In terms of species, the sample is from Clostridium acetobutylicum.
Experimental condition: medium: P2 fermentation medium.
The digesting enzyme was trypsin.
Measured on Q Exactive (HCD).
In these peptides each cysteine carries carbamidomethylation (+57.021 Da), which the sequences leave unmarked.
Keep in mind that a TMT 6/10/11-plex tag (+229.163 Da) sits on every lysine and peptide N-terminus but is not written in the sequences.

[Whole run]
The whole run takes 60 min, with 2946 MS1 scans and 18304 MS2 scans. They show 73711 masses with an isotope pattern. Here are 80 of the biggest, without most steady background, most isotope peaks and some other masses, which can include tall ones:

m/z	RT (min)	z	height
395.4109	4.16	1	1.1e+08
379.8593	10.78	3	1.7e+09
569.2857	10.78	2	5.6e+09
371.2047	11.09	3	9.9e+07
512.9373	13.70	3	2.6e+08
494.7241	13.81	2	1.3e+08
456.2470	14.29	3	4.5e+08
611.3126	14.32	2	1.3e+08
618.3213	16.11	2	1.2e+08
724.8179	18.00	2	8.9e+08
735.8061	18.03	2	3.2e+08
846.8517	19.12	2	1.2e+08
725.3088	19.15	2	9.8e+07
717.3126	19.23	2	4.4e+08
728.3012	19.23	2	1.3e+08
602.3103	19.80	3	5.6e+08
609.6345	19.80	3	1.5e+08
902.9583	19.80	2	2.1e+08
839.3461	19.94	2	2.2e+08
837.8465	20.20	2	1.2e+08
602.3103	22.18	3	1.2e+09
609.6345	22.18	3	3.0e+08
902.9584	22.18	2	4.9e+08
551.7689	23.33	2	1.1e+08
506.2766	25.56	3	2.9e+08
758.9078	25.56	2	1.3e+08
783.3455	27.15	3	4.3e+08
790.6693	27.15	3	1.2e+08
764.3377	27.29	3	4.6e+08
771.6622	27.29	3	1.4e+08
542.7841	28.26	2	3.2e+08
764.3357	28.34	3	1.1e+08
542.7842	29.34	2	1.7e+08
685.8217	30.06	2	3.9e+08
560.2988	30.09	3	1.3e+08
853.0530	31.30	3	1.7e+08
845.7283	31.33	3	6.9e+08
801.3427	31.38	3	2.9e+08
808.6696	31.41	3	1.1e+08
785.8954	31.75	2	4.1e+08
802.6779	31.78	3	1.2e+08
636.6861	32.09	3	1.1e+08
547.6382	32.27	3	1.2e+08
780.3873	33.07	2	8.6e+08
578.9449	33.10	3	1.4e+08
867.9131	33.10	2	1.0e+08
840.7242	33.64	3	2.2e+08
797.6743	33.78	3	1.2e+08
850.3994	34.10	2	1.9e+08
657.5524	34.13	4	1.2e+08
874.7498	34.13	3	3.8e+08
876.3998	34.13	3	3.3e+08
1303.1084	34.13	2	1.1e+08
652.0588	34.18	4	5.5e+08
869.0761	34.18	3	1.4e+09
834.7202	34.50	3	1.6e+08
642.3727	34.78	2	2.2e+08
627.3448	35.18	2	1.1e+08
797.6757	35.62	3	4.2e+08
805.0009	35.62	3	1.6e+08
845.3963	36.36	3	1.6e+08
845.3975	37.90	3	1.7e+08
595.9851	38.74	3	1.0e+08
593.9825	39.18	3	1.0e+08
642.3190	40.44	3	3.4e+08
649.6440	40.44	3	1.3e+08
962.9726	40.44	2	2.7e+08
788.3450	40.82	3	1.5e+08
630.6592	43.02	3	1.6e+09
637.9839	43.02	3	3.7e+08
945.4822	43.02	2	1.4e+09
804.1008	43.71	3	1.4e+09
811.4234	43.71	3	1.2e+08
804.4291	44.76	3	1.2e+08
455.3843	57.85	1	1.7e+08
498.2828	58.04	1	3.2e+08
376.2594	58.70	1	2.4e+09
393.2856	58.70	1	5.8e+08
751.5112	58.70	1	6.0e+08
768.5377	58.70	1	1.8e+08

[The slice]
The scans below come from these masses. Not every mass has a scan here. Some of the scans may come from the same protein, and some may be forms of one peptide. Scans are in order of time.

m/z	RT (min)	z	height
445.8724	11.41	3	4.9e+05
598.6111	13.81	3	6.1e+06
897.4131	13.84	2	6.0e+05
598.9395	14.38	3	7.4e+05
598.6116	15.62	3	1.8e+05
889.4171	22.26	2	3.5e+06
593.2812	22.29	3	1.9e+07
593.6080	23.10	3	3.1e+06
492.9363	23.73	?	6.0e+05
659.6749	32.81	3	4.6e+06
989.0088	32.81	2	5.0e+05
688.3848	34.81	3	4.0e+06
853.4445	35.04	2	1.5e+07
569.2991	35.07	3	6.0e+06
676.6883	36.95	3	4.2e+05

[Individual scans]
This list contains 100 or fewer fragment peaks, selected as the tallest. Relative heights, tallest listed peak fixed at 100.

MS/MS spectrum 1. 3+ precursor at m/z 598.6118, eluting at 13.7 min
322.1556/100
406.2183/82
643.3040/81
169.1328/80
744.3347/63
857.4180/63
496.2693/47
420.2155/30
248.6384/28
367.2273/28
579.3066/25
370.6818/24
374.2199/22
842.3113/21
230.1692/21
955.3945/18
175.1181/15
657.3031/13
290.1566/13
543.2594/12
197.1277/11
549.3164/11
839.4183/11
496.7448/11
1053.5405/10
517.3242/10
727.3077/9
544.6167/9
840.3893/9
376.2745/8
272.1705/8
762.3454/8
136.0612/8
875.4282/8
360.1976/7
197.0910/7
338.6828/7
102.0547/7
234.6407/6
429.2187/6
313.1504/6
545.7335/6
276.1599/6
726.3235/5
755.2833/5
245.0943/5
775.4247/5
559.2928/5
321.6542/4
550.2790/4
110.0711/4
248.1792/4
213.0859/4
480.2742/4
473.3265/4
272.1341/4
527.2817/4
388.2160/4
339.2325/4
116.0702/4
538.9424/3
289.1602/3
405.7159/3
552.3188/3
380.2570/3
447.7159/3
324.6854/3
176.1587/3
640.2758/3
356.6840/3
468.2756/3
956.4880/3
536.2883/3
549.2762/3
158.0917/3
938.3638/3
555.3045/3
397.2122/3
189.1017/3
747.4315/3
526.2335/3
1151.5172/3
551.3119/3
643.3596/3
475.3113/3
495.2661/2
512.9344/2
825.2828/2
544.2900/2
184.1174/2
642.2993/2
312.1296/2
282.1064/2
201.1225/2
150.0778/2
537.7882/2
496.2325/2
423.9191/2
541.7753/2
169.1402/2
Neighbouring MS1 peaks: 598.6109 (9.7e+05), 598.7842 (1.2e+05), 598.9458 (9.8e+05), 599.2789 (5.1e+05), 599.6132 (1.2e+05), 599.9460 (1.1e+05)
ID: HEM(+15.99)PVISNNS(+79.97)ANR
Confidence: 99%
Source protein: Aspartate-semialdehyde dehydrogenase (asd, Q97N16)
Peaks accounted for:
E immonium 102.0547
H immonium 110.0711
y1-NH3+ 158.0917
internal PV-CO 169.1328
y1+ 175.1181
b1++ 184.1174
internal PV 197.1277
internal IS 201.1225
whole tag 230.1692
internal M(+15.99)P 245.0943
b2++ 248.6384
y2-NH3+ 272.1341
y2+ 289.1602
b3-H2O++ 313.1504
b3++ 322.1556
a1+ 339.2325
y3+ 360.1976
b1+ 367.2273
b4++ 370.6818
b5++ 420.2155
y4-H3PO4+ 429.2187
a2+ 468.2756
b2+ 496.2693
y5-H3PO4+ 543.2594
b3-CH4SO+ 579.3066
b3+ 643.3040
y6-H3PO4+ 657.3031
y7-H3PO4+ 744.3347
y6+ 755.2833
b5-CH4SO+ 775.4247
y7-NH3+ 825.2828
b5+ 839.4183
y7+ 842.3113
y8-H3PO4+ 857.4180
y8-NH3+ 938.3638
y8+ 955.3945
y9-H3PO4+ 956.4880
y10-H3PO4+ 1053.5405
y10+ 1151.5172

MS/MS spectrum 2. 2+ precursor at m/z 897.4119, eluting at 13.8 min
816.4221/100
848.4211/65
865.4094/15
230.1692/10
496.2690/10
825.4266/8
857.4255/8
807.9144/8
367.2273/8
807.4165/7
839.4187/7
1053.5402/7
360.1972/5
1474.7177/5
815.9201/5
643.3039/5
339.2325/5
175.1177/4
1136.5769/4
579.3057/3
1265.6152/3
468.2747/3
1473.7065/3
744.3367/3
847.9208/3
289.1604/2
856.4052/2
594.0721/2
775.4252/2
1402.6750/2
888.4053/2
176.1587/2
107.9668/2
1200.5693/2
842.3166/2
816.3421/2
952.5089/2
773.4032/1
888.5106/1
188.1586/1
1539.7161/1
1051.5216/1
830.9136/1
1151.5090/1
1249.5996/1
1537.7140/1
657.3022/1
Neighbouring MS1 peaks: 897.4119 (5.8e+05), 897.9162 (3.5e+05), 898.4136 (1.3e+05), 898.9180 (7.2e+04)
The same neutral mass as scan 1, in a different charge state and at about the same time. The peaks in common include that scan's b2+, b3+, b5+, y1+, y2+, y3+, y7+ and y10+.
ID: HEM(+15.99)PVISNNS(+79.97)ANR
Confidence: 80%
Could also be: HEM(+15.99)PVIS(+79.97)NNSANR, probability 20%
Source protein: Aspartate-semialdehyde dehydrogenase (asd, Q97N16)
Peaks accounted for, taking the likeliest candidate:
y1+ 175.1177
whole tag 230.1692
y2+ 289.1604
a1+ 339.2325
y3+ 360.1972
b1+ 367.2273
a2+ 468.2747
b2+ 496.2690
b3-CH4SO+ 579.3057
b3+ 643.3039
y6-H3PO4+ 657.3022
y7-H3PO4+ 744.3367
b5-CH4SO+ 775.4252
b5+ 839.4187
y7+ 842.3166
precursor-H3PO4++ 848.4211
y8-H3PO4+ 857.4255
precursor-CH4SO++ 865.4094
precursor-H2O++ 888.4053
b6-CH4SO+ 888.5106
b6+ 952.5089
y10-H3PO4+ 1053.5402
y10+ 1151.5090
y11-H3PO4+ 1200.5693

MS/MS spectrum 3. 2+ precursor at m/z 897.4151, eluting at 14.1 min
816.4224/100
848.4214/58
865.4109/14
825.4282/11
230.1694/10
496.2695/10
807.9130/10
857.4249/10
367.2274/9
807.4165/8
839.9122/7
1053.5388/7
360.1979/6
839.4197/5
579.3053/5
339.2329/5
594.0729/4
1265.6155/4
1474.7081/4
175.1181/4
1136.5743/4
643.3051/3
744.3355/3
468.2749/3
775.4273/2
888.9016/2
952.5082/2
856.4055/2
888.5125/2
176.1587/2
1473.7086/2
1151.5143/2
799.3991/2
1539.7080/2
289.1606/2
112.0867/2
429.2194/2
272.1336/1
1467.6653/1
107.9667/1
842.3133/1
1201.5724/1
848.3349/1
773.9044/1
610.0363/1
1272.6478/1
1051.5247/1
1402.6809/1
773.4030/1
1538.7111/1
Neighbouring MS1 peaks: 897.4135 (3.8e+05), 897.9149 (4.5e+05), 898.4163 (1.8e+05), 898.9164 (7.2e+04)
Same neutral mass as scan 1, in a different charge state and at about the same time. Recurring here: that scan's b2+, b3+, b5+, y1+, y2+, y3+, y7+ and y10+.
ID: HEM(+15.99)PVISNNS(+79.97)ANR
Confidence: 55%
Could also be: HEM(+15.99)PVIS(+79.97)NNSANR, probability 45%
Source protein: Aspartate-semialdehyde dehydrogenase (asd, Q97N16)
Peaks accounted for, taking the likeliest candidate:
R-NH3 immonium 112.0867
y1+ 175.1181
whole tag 230.1694
y2-NH3+ 272.1336
y2+ 289.1606
a1+ 339.2329
y3+ 360.1979
b1+ 367.2274
y4-H3PO4+ 429.2194
a2+ 468.2749
b2+ 496.2695
b3-CH4SO+ 579.3053
b3+ 643.3051
y7-H3PO4+ 744.3355
b5-CH4SO+ 775.4273
b5+ 839.4197
y7+ 842.3133
precursor-H3PO4++ 848.4214
y8-H3PO4+ 857.4249
precursor-CH4SO++ 865.4109
b6-CH4SO+ 888.5125
precursor-NH3++ 888.9016
b6+ 952.5082
y10-H3PO4+ 1053.5388
y10+ 1151.5143

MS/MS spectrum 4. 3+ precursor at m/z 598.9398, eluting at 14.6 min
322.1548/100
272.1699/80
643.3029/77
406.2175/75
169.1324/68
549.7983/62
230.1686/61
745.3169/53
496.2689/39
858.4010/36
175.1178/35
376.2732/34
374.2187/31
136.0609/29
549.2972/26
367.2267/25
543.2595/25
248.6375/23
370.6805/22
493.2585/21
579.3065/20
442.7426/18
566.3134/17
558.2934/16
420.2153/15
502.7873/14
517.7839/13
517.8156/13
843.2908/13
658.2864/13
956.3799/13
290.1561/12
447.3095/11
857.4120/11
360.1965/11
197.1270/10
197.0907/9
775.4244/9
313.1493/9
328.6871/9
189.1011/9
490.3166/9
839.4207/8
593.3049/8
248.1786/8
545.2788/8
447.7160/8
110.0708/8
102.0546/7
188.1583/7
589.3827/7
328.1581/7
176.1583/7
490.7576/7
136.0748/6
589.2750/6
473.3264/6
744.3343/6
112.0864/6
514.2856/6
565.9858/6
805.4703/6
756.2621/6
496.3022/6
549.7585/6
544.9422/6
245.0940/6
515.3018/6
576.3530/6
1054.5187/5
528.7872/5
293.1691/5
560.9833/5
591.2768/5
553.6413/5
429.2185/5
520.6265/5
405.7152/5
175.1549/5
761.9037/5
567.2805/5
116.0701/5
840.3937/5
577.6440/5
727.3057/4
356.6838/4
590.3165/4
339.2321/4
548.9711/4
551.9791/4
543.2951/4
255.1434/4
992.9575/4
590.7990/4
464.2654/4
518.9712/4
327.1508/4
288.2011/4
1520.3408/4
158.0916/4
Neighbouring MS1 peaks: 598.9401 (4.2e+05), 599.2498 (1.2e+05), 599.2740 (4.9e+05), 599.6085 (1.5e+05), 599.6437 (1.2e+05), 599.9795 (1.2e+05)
ID: HEM(+15.99)PVIS(+79.97)N(+0.98)NSANR
Confidence: 35%
Could also be: HEM(+15.99)PVIS(+79.97)NN(+0.98)SANR, probability 5%
Source protein: Aspartate-semialdehyde dehydrogenase (asd, Q97N16), if the peptide is right
Peaks accounted for, taking the likeliest candidate:
E immonium 102.0546
H immonium 110.0708
R-NH3 immonium 112.0864
y1-NH3+ 158.0916
y1+ 175.1178
whole tag 230.1686
b2++ 248.6375
b3-H2O++ 313.1493
b3++ 322.1548
a1+ 339.2321
y3+ 360.1965
b1+ 367.2267
b4++ 370.6805
b5++ 420.2153
y4-H2O+ 429.2185
b2+ 496.2689
y5-H2O+ 543.2595
b3-CH4SO+ 579.3065
b3+ 643.3029
y6-H2O+ 658.2864
y7-H3PO4+ 745.3169
b5-CH4SO+ 775.4244
b5+ 839.4207
y7+ 843.2908
y8-H3PO4+ 858.4010
y8+ 956.3799
y10-H3PO4+ 1054.5187

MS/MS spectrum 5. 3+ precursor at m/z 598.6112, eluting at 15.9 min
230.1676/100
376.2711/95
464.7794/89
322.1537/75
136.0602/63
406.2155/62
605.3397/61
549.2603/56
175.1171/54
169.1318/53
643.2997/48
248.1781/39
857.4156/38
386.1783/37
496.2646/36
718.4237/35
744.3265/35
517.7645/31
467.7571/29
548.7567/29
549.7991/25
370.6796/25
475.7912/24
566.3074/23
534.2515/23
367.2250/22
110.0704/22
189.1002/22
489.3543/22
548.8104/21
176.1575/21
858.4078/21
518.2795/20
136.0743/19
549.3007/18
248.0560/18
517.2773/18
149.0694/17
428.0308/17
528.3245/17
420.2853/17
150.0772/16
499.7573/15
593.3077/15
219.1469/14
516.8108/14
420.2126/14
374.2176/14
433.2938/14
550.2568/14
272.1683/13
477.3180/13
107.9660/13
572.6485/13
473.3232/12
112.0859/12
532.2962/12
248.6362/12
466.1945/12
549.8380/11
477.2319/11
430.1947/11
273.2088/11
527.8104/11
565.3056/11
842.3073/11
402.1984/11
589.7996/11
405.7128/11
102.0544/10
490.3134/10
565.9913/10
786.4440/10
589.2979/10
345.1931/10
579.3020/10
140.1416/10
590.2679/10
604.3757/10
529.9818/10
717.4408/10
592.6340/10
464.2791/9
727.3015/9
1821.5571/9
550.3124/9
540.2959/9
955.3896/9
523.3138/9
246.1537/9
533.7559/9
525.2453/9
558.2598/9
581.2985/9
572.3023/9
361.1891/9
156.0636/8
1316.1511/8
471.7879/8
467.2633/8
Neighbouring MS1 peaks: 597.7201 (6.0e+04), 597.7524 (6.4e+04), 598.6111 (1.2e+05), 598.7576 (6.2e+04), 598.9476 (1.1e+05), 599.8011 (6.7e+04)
The same precursor as scan 1, but 2 min later. Recurring here: scan 1's b2++, b3+, b3++, b4++, b5++, y1+, y7+ and y8+.
ID: HEM(+15.99)PVISNNS(+79.97)ANR
Confidence: 55%
Could also be: HEM(+15.99)PVIS(+79.97)NNSANR, probability 40%
Source protein: Aspartate-semialdehyde dehydrogenase (asd, Q97N16)
Peaks accounted for, taking the likeliest candidate:
E immonium 102.0544
H immonium 110.0704
R-NH3 immonium 112.0859
y1+ 175.1171
whole tag 230.1676
b2++ 248.6362
b3++ 322.1537
b1+ 367.2250
b4++ 370.6796
b5++ 420.2126
b2+ 496.2646
b3-CH4SO+ 579.3020
b3+ 643.2997
y7-H3PO4+ 744.3265
y7+ 842.3073
y8-H3PO4+ 857.4156
y8+ 955.3896

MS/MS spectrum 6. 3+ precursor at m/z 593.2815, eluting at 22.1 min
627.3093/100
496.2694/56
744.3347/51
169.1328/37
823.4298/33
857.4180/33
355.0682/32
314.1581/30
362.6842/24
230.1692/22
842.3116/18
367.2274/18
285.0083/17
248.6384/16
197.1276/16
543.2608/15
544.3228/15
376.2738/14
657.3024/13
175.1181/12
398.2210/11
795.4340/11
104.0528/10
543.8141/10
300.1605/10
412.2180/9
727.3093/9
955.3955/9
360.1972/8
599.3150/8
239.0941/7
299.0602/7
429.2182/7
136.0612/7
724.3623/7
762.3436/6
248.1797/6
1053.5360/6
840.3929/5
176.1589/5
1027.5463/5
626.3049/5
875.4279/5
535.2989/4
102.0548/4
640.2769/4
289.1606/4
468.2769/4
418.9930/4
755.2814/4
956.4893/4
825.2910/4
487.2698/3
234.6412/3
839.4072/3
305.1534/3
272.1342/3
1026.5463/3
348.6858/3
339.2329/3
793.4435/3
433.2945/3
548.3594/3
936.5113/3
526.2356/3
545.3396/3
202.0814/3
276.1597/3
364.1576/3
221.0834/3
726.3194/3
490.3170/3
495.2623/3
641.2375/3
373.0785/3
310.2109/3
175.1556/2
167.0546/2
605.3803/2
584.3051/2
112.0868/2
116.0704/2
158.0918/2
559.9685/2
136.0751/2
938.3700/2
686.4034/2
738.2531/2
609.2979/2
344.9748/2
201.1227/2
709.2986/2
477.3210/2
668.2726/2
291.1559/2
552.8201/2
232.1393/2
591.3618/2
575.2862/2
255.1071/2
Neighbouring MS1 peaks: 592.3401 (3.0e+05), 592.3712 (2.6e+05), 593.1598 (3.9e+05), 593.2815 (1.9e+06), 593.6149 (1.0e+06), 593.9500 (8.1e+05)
Against scan 1, the neutral mass is about 15.99 Da lighter. Shared peaks include that scan's b2+, b2++, y1+, y2+, y3+, y6+, y7+ and y8+. Moved by the same mass, divided by the ion's charge: scan 1's b3+ to 627.3093, b3++ to 314.1581, b4++ to 362.6842, b5+ to 823.4298, b5++ to 412.2180.
ID: HEMPVISNNS(+79.97)ANR
Confidence: 99%
Source protein: Aspartate-semialdehyde dehydrogenase (asd, Q97N16)
Peaks accounted for:
E immonium 102.0548
M immonium 104.0528
R-NH3 immonium 112.0868
y1-NH3+ 158.0918
internal PV-CO 169.1328
y1+ 175.1181
internal PV 197.1276
internal IS 201.1227
internal SN 202.0814
whole tag 230.1692
b2++ 248.6384
y2-NH3+ 272.1342
y2+ 289.1606
b3-H2O++ 305.1534
internal PVI 310.2109
b3++ 314.1581
a1+ 339.2329
y3+ 360.1972
b4++ 362.6842
b1+ 367.2274
b5++ 412.2180
y4-H3PO4+ 429.2182
a2+ 468.2769
b2+ 496.2694
y5-H3PO4+ 543.2608
a3+ 599.3150
b3-H2O+ 609.2979
b3+ 627.3093
y5+ 641.2375
y6-H3PO4+ 657.3024
b4+ 724.3623
y6-NH3+ 738.2531
y7-H3PO4+ 744.3347
y6+ 755.2814
a5+ 795.4340
b5+ 823.4298
y7-NH3+ 825.2910
y7+ 842.3116
y8-H3PO4+ 857.4180
b6+ 936.5113
y8-NH3+ 938.3700
y8+ 955.3955
y9-H3PO4+ 956.4893
y10-H3PO4+ 1053.5360

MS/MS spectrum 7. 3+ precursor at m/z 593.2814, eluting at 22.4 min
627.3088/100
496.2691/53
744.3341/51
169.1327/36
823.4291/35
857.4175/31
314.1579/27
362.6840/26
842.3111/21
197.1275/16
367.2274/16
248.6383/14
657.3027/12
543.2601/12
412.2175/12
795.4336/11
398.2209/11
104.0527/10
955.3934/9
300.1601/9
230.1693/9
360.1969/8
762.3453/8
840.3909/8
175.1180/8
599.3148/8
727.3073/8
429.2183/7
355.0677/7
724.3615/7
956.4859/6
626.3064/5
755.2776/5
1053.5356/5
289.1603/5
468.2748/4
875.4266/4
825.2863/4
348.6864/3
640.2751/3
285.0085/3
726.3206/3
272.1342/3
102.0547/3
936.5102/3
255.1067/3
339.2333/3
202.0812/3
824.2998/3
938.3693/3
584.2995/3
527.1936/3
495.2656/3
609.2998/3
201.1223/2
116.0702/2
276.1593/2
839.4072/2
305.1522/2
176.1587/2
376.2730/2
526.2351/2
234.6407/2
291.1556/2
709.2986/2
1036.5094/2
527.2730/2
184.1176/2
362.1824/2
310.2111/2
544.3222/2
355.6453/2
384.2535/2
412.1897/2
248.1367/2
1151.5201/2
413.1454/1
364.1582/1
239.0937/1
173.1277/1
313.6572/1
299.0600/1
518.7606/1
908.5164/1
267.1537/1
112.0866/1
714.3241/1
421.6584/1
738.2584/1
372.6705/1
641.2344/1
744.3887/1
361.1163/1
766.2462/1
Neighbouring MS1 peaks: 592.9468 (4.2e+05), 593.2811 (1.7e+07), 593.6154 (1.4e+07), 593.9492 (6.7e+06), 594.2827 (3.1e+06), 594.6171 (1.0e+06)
Same precursor as scan 6 and at about the same time. The peaks in common include that scan's b6+, y1+, y2+, y3+, y5+, y6+, y7+ and y8+.
ID: HEMPVISNNS(+79.97)ANR
Confidence: 99%
Source protein: Aspartate-semialdehyde dehydrogenase (asd, Q97N16)
Peaks accounted for:
E immonium 102.0547
M immonium 104.0527
R-NH3 immonium 112.0866
internal PV-CO 169.1327
internal IS-CO 173.1277
y1+ 175.1180
b1++ 184.1176
internal PV 197.1275
internal IS 201.1223
internal SN 202.0812
whole tag 230.1693
b2++ 248.6383
y2-NH3+ 272.1342
y2+ 289.1603
b3-H2O++ 305.1522
internal PVI 310.2111
b3++ 314.1579
a1+ 339.2333
y3+ 360.1969
b4++ 362.6840
b1+ 367.2274
y7-H3PO4++ 372.6705
b5++ 412.2175
y7-NH3++ 413.1454
y7++ 421.6584
y4-H3PO4+ 429.2183
a2+ 468.2748
b2+ 496.2691
y4+ 527.1936
y10-H3PO4++ 527.2730
y5-H3PO4+ 543.2601
a3+ 599.3148
b3-H2O+ 609.2998
b3+ 627.3088
y5+ 641.2344
y6-H3PO4+ 657.3027
b4+ 724.3615
y6-NH3+ 738.2584
y7-H3PO4+ 744.3341
y6+ 755.2776
a5+ 795.4336
b5+ 823.4291
y7-H2O+ 824.2998
y7-NH3+ 825.2863
y7+ 842.3111
y8-H3PO4+ 857.4175
a6+ 908.5164
b6+ 936.5102
y8-NH3+ 938.3693
y8+ 955.3934
y9-H3PO4+ 956.4859
y10-H3PO4+ 1053.5356
y10+ 1151.5201

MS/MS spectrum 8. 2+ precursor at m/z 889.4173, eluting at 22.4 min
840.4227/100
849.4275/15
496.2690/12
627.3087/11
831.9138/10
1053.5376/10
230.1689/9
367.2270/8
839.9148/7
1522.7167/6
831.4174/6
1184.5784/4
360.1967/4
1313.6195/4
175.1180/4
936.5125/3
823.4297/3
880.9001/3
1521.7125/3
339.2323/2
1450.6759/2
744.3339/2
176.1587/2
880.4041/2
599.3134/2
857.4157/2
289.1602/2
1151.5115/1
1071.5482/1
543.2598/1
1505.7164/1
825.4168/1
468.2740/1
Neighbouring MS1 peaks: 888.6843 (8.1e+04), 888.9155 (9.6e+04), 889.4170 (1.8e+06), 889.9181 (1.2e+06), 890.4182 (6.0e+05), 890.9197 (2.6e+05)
Same neutral mass as scan 7, at another charge and at about the same time. The peaks in common include that scan's b2+, b3+, b5+, b6+, y1+, y2+, y3+ and y10+.
ID: HEMPVISNNS(+79.97)ANR
Confidence: 80%
Could also be: HEMPVIS(+79.97)NNSANR, probability 15%
Source protein: Aspartate-semialdehyde dehydrogenase (asd, Q97N16)
Peaks accounted for, taking the likeliest candidate:
y1+ 175.1180
whole tag 230.1689
y2+ 289.1602
a1+ 339.2323
y3+ 360.1967
b1+ 367.2270
a2+ 468.2740
b2+ 496.2690
y5-H3PO4+ 543.2598
a3+ 599.3134
b3+ 627.3087
y7-H3PO4+ 744.3339
b5+ 823.4297
precursor-H3PO4++ 840.4227
y8-H3PO4+ 857.4157
precursor-H2O++ 880.4041
precursor-NH3++ 880.9001
b6+ 936.5125
y10-H3PO4+ 1053.5376
y10+ 1151.5115
y11-H3PO4+ 1184.5784
y12-H3PO4+ 1313.6195
b12-H3PO4+ 1505.7164

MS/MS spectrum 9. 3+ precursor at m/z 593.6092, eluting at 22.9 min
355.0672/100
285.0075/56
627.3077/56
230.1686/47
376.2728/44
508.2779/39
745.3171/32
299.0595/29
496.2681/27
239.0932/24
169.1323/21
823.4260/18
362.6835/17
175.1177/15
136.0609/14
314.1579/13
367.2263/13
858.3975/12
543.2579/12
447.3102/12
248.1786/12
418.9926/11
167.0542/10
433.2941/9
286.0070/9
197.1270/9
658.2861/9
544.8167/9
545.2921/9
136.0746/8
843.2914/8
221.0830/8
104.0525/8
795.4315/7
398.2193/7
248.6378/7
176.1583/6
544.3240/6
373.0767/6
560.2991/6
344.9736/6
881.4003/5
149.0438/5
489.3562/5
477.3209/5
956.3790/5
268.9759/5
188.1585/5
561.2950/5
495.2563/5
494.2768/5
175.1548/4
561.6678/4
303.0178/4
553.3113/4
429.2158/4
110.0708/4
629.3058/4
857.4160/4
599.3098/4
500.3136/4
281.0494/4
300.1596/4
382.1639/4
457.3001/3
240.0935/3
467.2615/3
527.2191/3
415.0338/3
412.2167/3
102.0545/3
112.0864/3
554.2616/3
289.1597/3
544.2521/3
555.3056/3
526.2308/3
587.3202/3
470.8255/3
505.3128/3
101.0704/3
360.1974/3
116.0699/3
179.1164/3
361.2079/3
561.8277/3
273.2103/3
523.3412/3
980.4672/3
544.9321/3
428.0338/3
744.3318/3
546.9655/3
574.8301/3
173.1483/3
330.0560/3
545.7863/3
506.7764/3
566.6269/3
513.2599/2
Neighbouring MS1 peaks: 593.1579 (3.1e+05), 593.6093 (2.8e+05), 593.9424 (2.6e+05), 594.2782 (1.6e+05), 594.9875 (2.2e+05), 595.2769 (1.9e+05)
Relative to scan 6, the neutral mass is about 0.98 Da heavier. Recurring here: scan 6's b3+, b3++, b4++, b5+, b5++, y1+, y2+ and y3+. Shifted by that mass: that scan's y7+ to 843.2914, y8+ to 956.3790.
ID: HEMPVIS(+79.97)N(+0.98)NSANR
Confidence: 70%
Could also be: HEMPVIS(+79.97)NN(+0.98)SANR, probability 15%
Source protein: Aspartate-semialdehyde dehydrogenase (asd, Q97N16)
Peaks accounted for, taking the likeliest candidate:
E immonium 102.0545
M immonium 104.0525
H immonium 110.0708
R-NH3 immonium 112.0864
y1+ 175.1177
whole tag 230.1686
b2++ 248.6378
y2+ 289.1597
b3++ 314.1579
y3+ 360.1974
b4++ 362.6835
b1+ 367.2263
b5++ 412.2167
y4-H2O+ 429.2158
b2+ 496.2681
y5-H2O+ 543.2579
a3+ 599.3098
b3+ 627.3077
y6-H2O+ 658.2861
y7-H3PO4+ 745.3171
a5+ 795.4315
b5+ 823.4260
y7+ 843.2914
y8-H3PO4+ 858.3975
y8+ 956.3790

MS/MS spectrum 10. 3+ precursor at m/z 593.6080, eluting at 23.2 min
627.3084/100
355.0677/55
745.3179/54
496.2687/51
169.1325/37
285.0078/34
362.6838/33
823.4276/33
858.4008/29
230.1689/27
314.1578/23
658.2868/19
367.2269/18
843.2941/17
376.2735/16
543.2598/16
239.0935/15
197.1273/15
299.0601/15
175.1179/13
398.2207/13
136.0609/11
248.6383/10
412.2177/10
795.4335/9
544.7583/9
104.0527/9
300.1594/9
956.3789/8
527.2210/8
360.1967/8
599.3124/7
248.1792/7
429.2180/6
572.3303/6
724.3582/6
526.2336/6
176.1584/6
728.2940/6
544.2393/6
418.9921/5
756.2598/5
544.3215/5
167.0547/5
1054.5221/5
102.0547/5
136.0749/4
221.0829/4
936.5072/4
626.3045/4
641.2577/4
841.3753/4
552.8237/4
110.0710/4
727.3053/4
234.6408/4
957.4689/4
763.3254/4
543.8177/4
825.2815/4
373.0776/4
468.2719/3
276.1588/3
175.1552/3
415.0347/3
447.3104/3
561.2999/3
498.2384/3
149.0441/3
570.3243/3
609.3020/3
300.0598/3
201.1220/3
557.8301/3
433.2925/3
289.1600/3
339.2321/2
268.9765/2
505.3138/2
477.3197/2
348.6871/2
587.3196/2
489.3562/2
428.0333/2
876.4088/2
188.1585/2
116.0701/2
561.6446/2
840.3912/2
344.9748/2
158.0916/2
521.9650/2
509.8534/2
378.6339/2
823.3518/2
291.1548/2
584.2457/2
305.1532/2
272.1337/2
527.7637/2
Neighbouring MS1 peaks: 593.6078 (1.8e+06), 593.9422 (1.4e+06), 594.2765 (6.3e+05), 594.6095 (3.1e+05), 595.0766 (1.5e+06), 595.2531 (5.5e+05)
Relative to scan 6, this peptide measures about 0.98 Da heavier. The peaks in common include scan 6's b4+, b4++, b5+, b5++, b6+, y1+, y2+ and y3+. Shifted by that mass: scan 6's y7+ to 843.2941, y8+ to 956.3789.
ID: HEMPVIS(+79.97)N(+0.98)NSANR
Confidence: 70%
Could also be: HEMPVIS(+79.97)NN(+0.98)SANR, probability 5%
Source protein: Aspartate-semialdehyde dehydrogenase (asd, Q97N16), if the peptide is right
Peaks accounted for, taking the likeliest candidate:
E immonium 102.0547
M immonium 104.0527
H immonium 110.0710
y1-NH3+ 158.0916
internal PV-CO 169.1325
y1+ 175.1179
internal PV 197.1273
whole tag 230.1689
b2++ 248.6383
y2-NH3+ 272.1337
y2+ 289.1600
b3-H2O++ 305.1532
b3++ 314.1578
a1+ 339.2321
y3+ 360.1967
b4++ 362.6838
b1+ 367.2269
b5++ 412.2177
y4-H2O+ 429.2180
a2+ 468.2719
b2+ 496.2687
y10-H3PO4++ 527.7637
y5-H2O+ 543.2598
y5-NH3+ 544.2393
a3+ 599.3124
b3-H2O+ 609.3020
b3+ 627.3084
y6-H2O+ 658.2868
b4+ 724.3582
y7-H3PO4+ 745.3179
a5+ 795.4335
b5+ 823.4276
y7-H2O+ 825.2815
y7+ 843.2941
y8-H3PO4+ 858.4008
b6+ 936.5072
y8+ 956.3789
y9-H3PO4+ 957.4689
y10-H3PO4+ 1054.5221

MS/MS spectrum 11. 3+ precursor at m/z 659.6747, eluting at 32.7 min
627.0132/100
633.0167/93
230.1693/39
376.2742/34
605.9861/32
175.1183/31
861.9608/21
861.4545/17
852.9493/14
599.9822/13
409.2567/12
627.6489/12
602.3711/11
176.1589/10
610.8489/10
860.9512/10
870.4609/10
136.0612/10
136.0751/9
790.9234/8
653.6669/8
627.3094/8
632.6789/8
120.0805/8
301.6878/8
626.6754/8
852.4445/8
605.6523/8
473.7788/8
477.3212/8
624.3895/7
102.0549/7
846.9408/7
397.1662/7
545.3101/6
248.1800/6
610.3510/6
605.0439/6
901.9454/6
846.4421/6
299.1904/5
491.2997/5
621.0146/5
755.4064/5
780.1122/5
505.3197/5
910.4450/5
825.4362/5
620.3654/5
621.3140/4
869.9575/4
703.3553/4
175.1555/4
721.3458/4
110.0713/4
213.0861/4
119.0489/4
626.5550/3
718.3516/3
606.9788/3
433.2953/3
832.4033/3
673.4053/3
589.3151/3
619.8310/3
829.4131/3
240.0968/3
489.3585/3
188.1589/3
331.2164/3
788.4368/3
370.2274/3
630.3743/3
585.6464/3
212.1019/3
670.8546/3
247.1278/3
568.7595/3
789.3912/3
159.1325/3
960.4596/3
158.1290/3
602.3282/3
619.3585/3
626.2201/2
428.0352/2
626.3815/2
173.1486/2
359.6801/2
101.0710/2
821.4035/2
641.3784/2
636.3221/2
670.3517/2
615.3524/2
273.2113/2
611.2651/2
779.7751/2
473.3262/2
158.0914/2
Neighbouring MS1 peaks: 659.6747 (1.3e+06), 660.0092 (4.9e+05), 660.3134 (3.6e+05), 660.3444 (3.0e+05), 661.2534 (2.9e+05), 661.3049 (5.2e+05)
ID: S(+79.97)AGLTYEEAVKDR
Confidence: 99%
Source protein: Aspartate-semialdehyde dehydrogenase (asd, Q97N16)
Peaks accounted for:
E immonium 102.0549
Y immonium 136.0751
y1-NH3+ 158.0914
y1+ 175.1183
whole tag 230.1693
b2-H3PO4+ 370.2274
b1+ 397.1662
y5++ 409.2567
y6++ 473.7788
y8++ 619.8310
precursor-H3PO4+++ 627.0132
y3-NH3+ 630.3743
b5-H3PO4+ 641.3784
precursor-H2O+++ 653.6669
y9++ 670.3517
y9++ M+1 670.8546
b5-H2O+ 721.3458
y11++ 755.4064
y12++ 790.9234
b12++ 901.9454

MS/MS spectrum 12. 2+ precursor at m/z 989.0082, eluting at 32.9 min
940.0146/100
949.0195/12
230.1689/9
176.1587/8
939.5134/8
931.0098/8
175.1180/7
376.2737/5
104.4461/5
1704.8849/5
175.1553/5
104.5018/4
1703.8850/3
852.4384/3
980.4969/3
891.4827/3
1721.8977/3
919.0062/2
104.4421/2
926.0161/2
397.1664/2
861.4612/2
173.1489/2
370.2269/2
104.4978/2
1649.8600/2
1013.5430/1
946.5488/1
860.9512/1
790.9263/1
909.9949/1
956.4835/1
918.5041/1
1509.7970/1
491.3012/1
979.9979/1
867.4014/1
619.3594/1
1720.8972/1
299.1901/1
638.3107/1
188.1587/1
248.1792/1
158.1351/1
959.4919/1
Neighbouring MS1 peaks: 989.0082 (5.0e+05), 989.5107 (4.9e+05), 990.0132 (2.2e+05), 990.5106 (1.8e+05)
Same neutral mass as scan 11, in a different charge state and at about the same time. Recurring here: that scan's b1+, y1+ and y12++.
ID: S(+79.97)AGLTYEEAVKDR
Confidence: 90%
Source protein: Aspartate-semialdehyde dehydrogenase (asd, Q97N16)
Peaks accounted for:
y1+ 175.1180
whole tag 230.1689
b2-H3PO4+ 370.2269
b1+ 397.1664
b4+ 638.3107
y12++ 790.9263
precursor-H3PO4++ 940.0146
y6+ 946.5488
precursor-H2O++ 979.9979
precursor-NH3++ 980.4969
y11+ 1509.7970

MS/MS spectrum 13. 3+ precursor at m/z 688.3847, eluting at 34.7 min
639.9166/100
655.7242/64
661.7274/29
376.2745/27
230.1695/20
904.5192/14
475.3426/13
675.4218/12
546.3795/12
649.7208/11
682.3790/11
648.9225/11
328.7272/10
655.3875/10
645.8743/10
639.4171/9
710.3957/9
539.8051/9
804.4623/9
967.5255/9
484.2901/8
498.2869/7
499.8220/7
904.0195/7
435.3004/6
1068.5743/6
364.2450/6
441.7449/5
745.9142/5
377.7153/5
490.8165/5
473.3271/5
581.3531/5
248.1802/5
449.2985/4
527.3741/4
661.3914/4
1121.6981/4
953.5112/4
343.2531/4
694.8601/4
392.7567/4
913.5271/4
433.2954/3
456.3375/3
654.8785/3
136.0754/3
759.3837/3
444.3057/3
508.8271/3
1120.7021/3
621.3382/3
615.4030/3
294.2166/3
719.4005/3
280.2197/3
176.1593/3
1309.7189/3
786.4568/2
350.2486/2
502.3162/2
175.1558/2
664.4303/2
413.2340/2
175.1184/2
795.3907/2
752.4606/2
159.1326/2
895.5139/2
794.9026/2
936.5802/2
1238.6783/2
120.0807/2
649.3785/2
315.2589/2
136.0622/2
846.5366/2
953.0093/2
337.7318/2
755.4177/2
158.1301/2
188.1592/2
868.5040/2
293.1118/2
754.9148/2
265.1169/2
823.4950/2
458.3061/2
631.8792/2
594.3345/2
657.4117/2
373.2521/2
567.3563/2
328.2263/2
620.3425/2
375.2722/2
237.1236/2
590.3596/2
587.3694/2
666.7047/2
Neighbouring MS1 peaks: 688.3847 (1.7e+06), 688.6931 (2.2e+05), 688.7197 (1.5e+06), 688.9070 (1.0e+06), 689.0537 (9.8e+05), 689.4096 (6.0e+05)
ID: KS(+79.97)AGLTYEEAVK
Confidence: 99%
Source protein: Aspartate-semialdehyde dehydrogenase (asd, Q97N16)
Peaks accounted for:
Y immonium 136.0754
whole tag 230.1695
internal TY-CO 237.1236
internal TY 265.1169
internal YE 293.1118
b1++ 294.2166
b2-H3PO4++ 328.7272
b3-H3PO4++ 364.2450
y1+ 376.2745
b2++ 377.7153
b4-H3PO4++ 392.7567
b3++ 413.2340
b4++ 441.7449
b5-H3PO4++ 449.2985
y2+ 475.3426
b5++ 498.2869
b6-H3PO4++ 499.8220
b6-H2O++ 539.8051
y3+ 546.3795
b7-H3PO4++ 581.3531
b7-H2O++ 621.3382
b8-H3PO4++ 645.8743
precursor-H3PO4+++ 655.7242
y4-H2O+ 657.4117
y4+ 675.4218
precursor-H2O+++ 682.3790
b8++ 694.8601
b9-H3PO4++ 710.3957
b10-H3PO4++ 745.9142
b9++ 759.3837
y5-H2O+ 786.4568
b10++ 794.9026
y5+ 804.4623
y6+ 967.5255
y7+ 1068.5743
y9+ 1238.6783
y10+ 1309.7189

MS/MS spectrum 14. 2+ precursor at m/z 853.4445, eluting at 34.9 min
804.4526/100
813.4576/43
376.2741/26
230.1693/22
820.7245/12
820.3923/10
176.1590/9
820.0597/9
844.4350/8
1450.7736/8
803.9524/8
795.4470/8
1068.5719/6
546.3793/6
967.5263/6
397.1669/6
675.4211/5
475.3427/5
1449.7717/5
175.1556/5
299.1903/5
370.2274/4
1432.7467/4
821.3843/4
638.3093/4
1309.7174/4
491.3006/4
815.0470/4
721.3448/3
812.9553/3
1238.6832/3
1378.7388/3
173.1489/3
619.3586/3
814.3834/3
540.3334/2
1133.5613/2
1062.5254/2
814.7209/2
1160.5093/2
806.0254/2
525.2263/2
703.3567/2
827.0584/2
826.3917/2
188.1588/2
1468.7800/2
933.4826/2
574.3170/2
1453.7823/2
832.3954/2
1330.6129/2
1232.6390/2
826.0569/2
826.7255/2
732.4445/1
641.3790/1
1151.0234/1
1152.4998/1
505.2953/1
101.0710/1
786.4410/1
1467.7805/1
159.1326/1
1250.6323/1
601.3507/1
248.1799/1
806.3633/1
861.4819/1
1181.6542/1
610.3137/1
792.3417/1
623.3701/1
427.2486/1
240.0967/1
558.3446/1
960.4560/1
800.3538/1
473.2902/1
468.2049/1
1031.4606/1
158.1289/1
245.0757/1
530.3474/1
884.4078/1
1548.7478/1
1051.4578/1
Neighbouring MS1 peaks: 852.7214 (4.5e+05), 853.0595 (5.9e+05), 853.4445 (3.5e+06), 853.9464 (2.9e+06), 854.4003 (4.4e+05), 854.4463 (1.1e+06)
Relative to scan 12, the neutral mass is about 271.13 Da lighter. Shared peaks include that scan's b1+ and b4+. Moved by the same mass: that scan's y6+ to 675.4211 (y4+ here), y11+ to 1238.6832 (y9+ here).
ID: S(+79.97)AGLTYEEAVK
Confidence: 99%
Source protein: Aspartate-semialdehyde dehydrogenase (asd, Q97N16)
Peaks accounted for:
whole tag 230.1693
b2-H3PO4+ 370.2274
y1+ 376.2741
b1+ 397.1669
b3-H3PO4+ 427.2486
b2+ 468.2049
y2+ 475.3427
b3+ 525.2263
b4-H3PO4+ 540.3334
y3+ 546.3793
a4+ 610.3137
b4+ 638.3093
b5-H3PO4+ 641.3790
y4+ 675.4211
b5-H2O+ 721.3448
precursor-H2O++ 844.4350
b6-H2O+ 884.4078
b7-H3PO4+ 933.4826
y6+ 967.5263
b7+ 1031.4606
b8-H3PO4+ 1062.5254
y7+ 1068.5719
b9-H3PO4+ 1133.5613
b8+ 1160.5093
y8+ 1181.6542
b10-H3PO4+ 1232.6390
y9+ 1238.6832
y10+ 1309.7174
b10+ 1330.6129

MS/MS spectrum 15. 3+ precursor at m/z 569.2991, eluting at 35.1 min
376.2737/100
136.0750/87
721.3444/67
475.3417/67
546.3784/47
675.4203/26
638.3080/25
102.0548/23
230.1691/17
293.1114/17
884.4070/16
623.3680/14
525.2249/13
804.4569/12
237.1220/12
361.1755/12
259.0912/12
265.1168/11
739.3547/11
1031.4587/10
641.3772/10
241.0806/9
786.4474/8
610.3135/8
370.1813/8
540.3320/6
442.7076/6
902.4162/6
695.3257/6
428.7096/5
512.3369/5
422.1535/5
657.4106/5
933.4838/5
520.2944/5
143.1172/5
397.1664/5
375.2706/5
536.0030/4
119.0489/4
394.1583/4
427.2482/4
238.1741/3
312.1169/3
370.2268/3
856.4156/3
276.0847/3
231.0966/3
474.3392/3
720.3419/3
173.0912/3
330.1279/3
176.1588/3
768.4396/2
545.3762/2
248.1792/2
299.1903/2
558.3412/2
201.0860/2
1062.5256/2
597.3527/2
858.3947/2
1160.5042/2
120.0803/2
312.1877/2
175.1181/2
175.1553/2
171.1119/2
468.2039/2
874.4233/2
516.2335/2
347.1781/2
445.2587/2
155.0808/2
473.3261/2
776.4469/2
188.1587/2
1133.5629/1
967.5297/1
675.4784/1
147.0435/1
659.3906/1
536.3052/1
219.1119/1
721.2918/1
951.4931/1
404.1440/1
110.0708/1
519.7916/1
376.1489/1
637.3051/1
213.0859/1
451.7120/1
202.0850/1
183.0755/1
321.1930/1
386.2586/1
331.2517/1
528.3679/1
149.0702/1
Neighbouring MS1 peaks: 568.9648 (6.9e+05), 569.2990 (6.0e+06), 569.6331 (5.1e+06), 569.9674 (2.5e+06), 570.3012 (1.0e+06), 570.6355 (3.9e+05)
Same neutral mass as scan 14, in a different charge state and at about the same time. Recurring here: scan 14's b4+, b7+, b8+, y1+, y2+, y3+, y4+ and y6+.
ID: S(+79.97)AGLTYEEAVK
Confidence: 99%
Source protein: Aspartate-semialdehyde dehydrogenase (asd, Q97N16)
Peaks accounted for:
E immonium 102.0548
Y immonium 136.0750
internal GL-CO 143.1172
internal GL 171.1119
internal EA-CO 173.0912
internal EA-H2O 183.0755
internal EA 201.0860
whole tag 230.1691
internal EE-CO 231.0966
internal TY-CO 237.1220
y2++ 238.1741
internal EE-H2O 241.0806
internal EE 259.0912
internal TY 265.1168
internal YE 293.1114
internal EEA-H2O 312.1169
internal EEA 330.1279
b2-H3PO4+ 370.2268
internal TYE-H2O 376.1489
y1+ 376.2737
internal TYE 394.1583
b1+ 397.1664
internal YEE-H2O 404.1440
internal YEE 422.1535
b3-H3PO4+ 427.2482
b2+ 468.2039
y2+ 475.3417
b3+ 525.2249
y3-H2O+ 528.3679
b4-H3PO4+ 540.3320
y3+ 546.3784
a4+ 610.3135
b4+ 638.3080
b5-H3PO4+ 641.3772
y4-H2O+ 657.4106
y4+ 675.4203
b5-H2O+ 721.3444
b5+ 739.3547
y5-H2O+ 786.4474
y5+ 804.4569
a6+ 874.4233
b6-H2O+ 884.4070
b6+ 902.4162
b7-H3PO4+ 933.4838
y6+ 967.5297
b7+ 1031.4587
b8-H3PO4+ 1062.5256
b9-H3PO4+ 1133.5629
b8+ 1160.5042

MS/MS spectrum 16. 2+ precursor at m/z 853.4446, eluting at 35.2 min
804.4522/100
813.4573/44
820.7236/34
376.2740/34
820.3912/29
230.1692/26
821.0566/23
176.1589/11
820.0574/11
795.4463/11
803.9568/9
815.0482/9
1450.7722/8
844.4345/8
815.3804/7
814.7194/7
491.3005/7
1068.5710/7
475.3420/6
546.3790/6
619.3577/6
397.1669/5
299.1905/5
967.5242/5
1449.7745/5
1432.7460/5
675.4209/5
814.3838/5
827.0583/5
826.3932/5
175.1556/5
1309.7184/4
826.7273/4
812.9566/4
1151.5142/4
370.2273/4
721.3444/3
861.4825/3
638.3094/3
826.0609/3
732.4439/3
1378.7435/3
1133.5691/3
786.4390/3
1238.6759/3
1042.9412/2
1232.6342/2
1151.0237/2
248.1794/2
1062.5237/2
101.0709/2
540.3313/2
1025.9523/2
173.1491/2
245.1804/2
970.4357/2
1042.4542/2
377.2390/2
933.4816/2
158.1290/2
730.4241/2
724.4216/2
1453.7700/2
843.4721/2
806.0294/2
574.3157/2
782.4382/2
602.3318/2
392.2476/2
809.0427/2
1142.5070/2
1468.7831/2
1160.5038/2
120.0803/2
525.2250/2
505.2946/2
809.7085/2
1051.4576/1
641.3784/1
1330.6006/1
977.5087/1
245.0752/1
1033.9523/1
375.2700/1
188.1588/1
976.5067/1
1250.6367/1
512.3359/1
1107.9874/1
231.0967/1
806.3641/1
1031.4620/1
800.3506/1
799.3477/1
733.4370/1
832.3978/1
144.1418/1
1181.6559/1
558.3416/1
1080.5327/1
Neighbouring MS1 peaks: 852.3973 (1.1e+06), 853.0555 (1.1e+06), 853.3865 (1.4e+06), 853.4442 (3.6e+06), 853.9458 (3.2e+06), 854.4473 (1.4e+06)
The same precursor as scan 14 and at about the same time. Shared peaks include that scan's y2+, y3+, y4+, y6+, y7+, y8+, y9+ and y10+.
ID: S(+79.97)AGLTYEEAVK
Confidence: 99%
Source protein: Aspartate-semialdehyde dehydrogenase (asd, Q97N16)
Peaks accounted for:
whole tag 230.1692
b2-H3PO4+ 370.2273
y1+ 376.2740
b1+ 397.1669
y2+ 475.3420
b3+ 525.2250
b4-H3PO4+ 540.3313
y3+ 546.3790
b4+ 638.3094
b5-H3PO4+ 641.3784
y4+ 675.4209
b5-H2O+ 721.3444
precursor-H2O++ 844.4345
b7-H3PO4+ 933.4816
y6+ 967.5242
b7+ 1031.4620
b8-H3PO4+ 1062.5237
y7+ 1068.5710
b9-H3PO4+ 1133.5691
b8+ 1160.5038
y8+ 1181.6559
b10-H3PO4+ 1232.6342
y9+ 1238.6759
y10+ 1309.7184
b10+ 1330.6006

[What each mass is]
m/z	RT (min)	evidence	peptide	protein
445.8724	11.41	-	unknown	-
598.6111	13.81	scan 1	HEM(+15.99)PVISNNS(+79.97)ANR	asd
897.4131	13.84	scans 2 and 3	HEM(+15.99)PVISNNS(+79.97)ANR (site uncertain)	asd
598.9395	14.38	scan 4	HEM(+15.99)PVIS(+79.97)N(+0.98)NSANR (only a guess)	asd, if the peptide is right
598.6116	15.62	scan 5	HEM(+15.99)PVISNNS(+79.97)ANR (site uncertain)	asd
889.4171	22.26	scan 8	HEMPVISNNS(+79.97)ANR (site uncertain)	asd
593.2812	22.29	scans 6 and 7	HEMPVISNNS(+79.97)ANR	asd
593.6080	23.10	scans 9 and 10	HEMPVIS(+79.97)N(+0.98)NSANR (uncertain)	asd, if the peptide is right
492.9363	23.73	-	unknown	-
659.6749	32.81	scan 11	S(+79.97)AGLTYEEAVKDR	asd
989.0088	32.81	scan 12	S(+79.97)AGLTYEEAVKDR	asd
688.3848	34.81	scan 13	KS(+79.97)AGLTYEEAVK	asd
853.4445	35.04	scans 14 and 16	S(+79.97)AGLTYEEAVK	asd
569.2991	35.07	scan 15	S(+79.97)AGLTYEEAVK	asd
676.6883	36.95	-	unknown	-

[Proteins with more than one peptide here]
- Scans 1, 2, 3, 5, 6, 7, 8, 9, 11, 12, 13, 14, 15 and 16: 4 peptides of Aspartate-semialdehyde dehydrogenase (asd, Q97N16). These scans cover residues 39-52 and 105-117 of its 360 residues. Scans 4 and 10 may belong here too.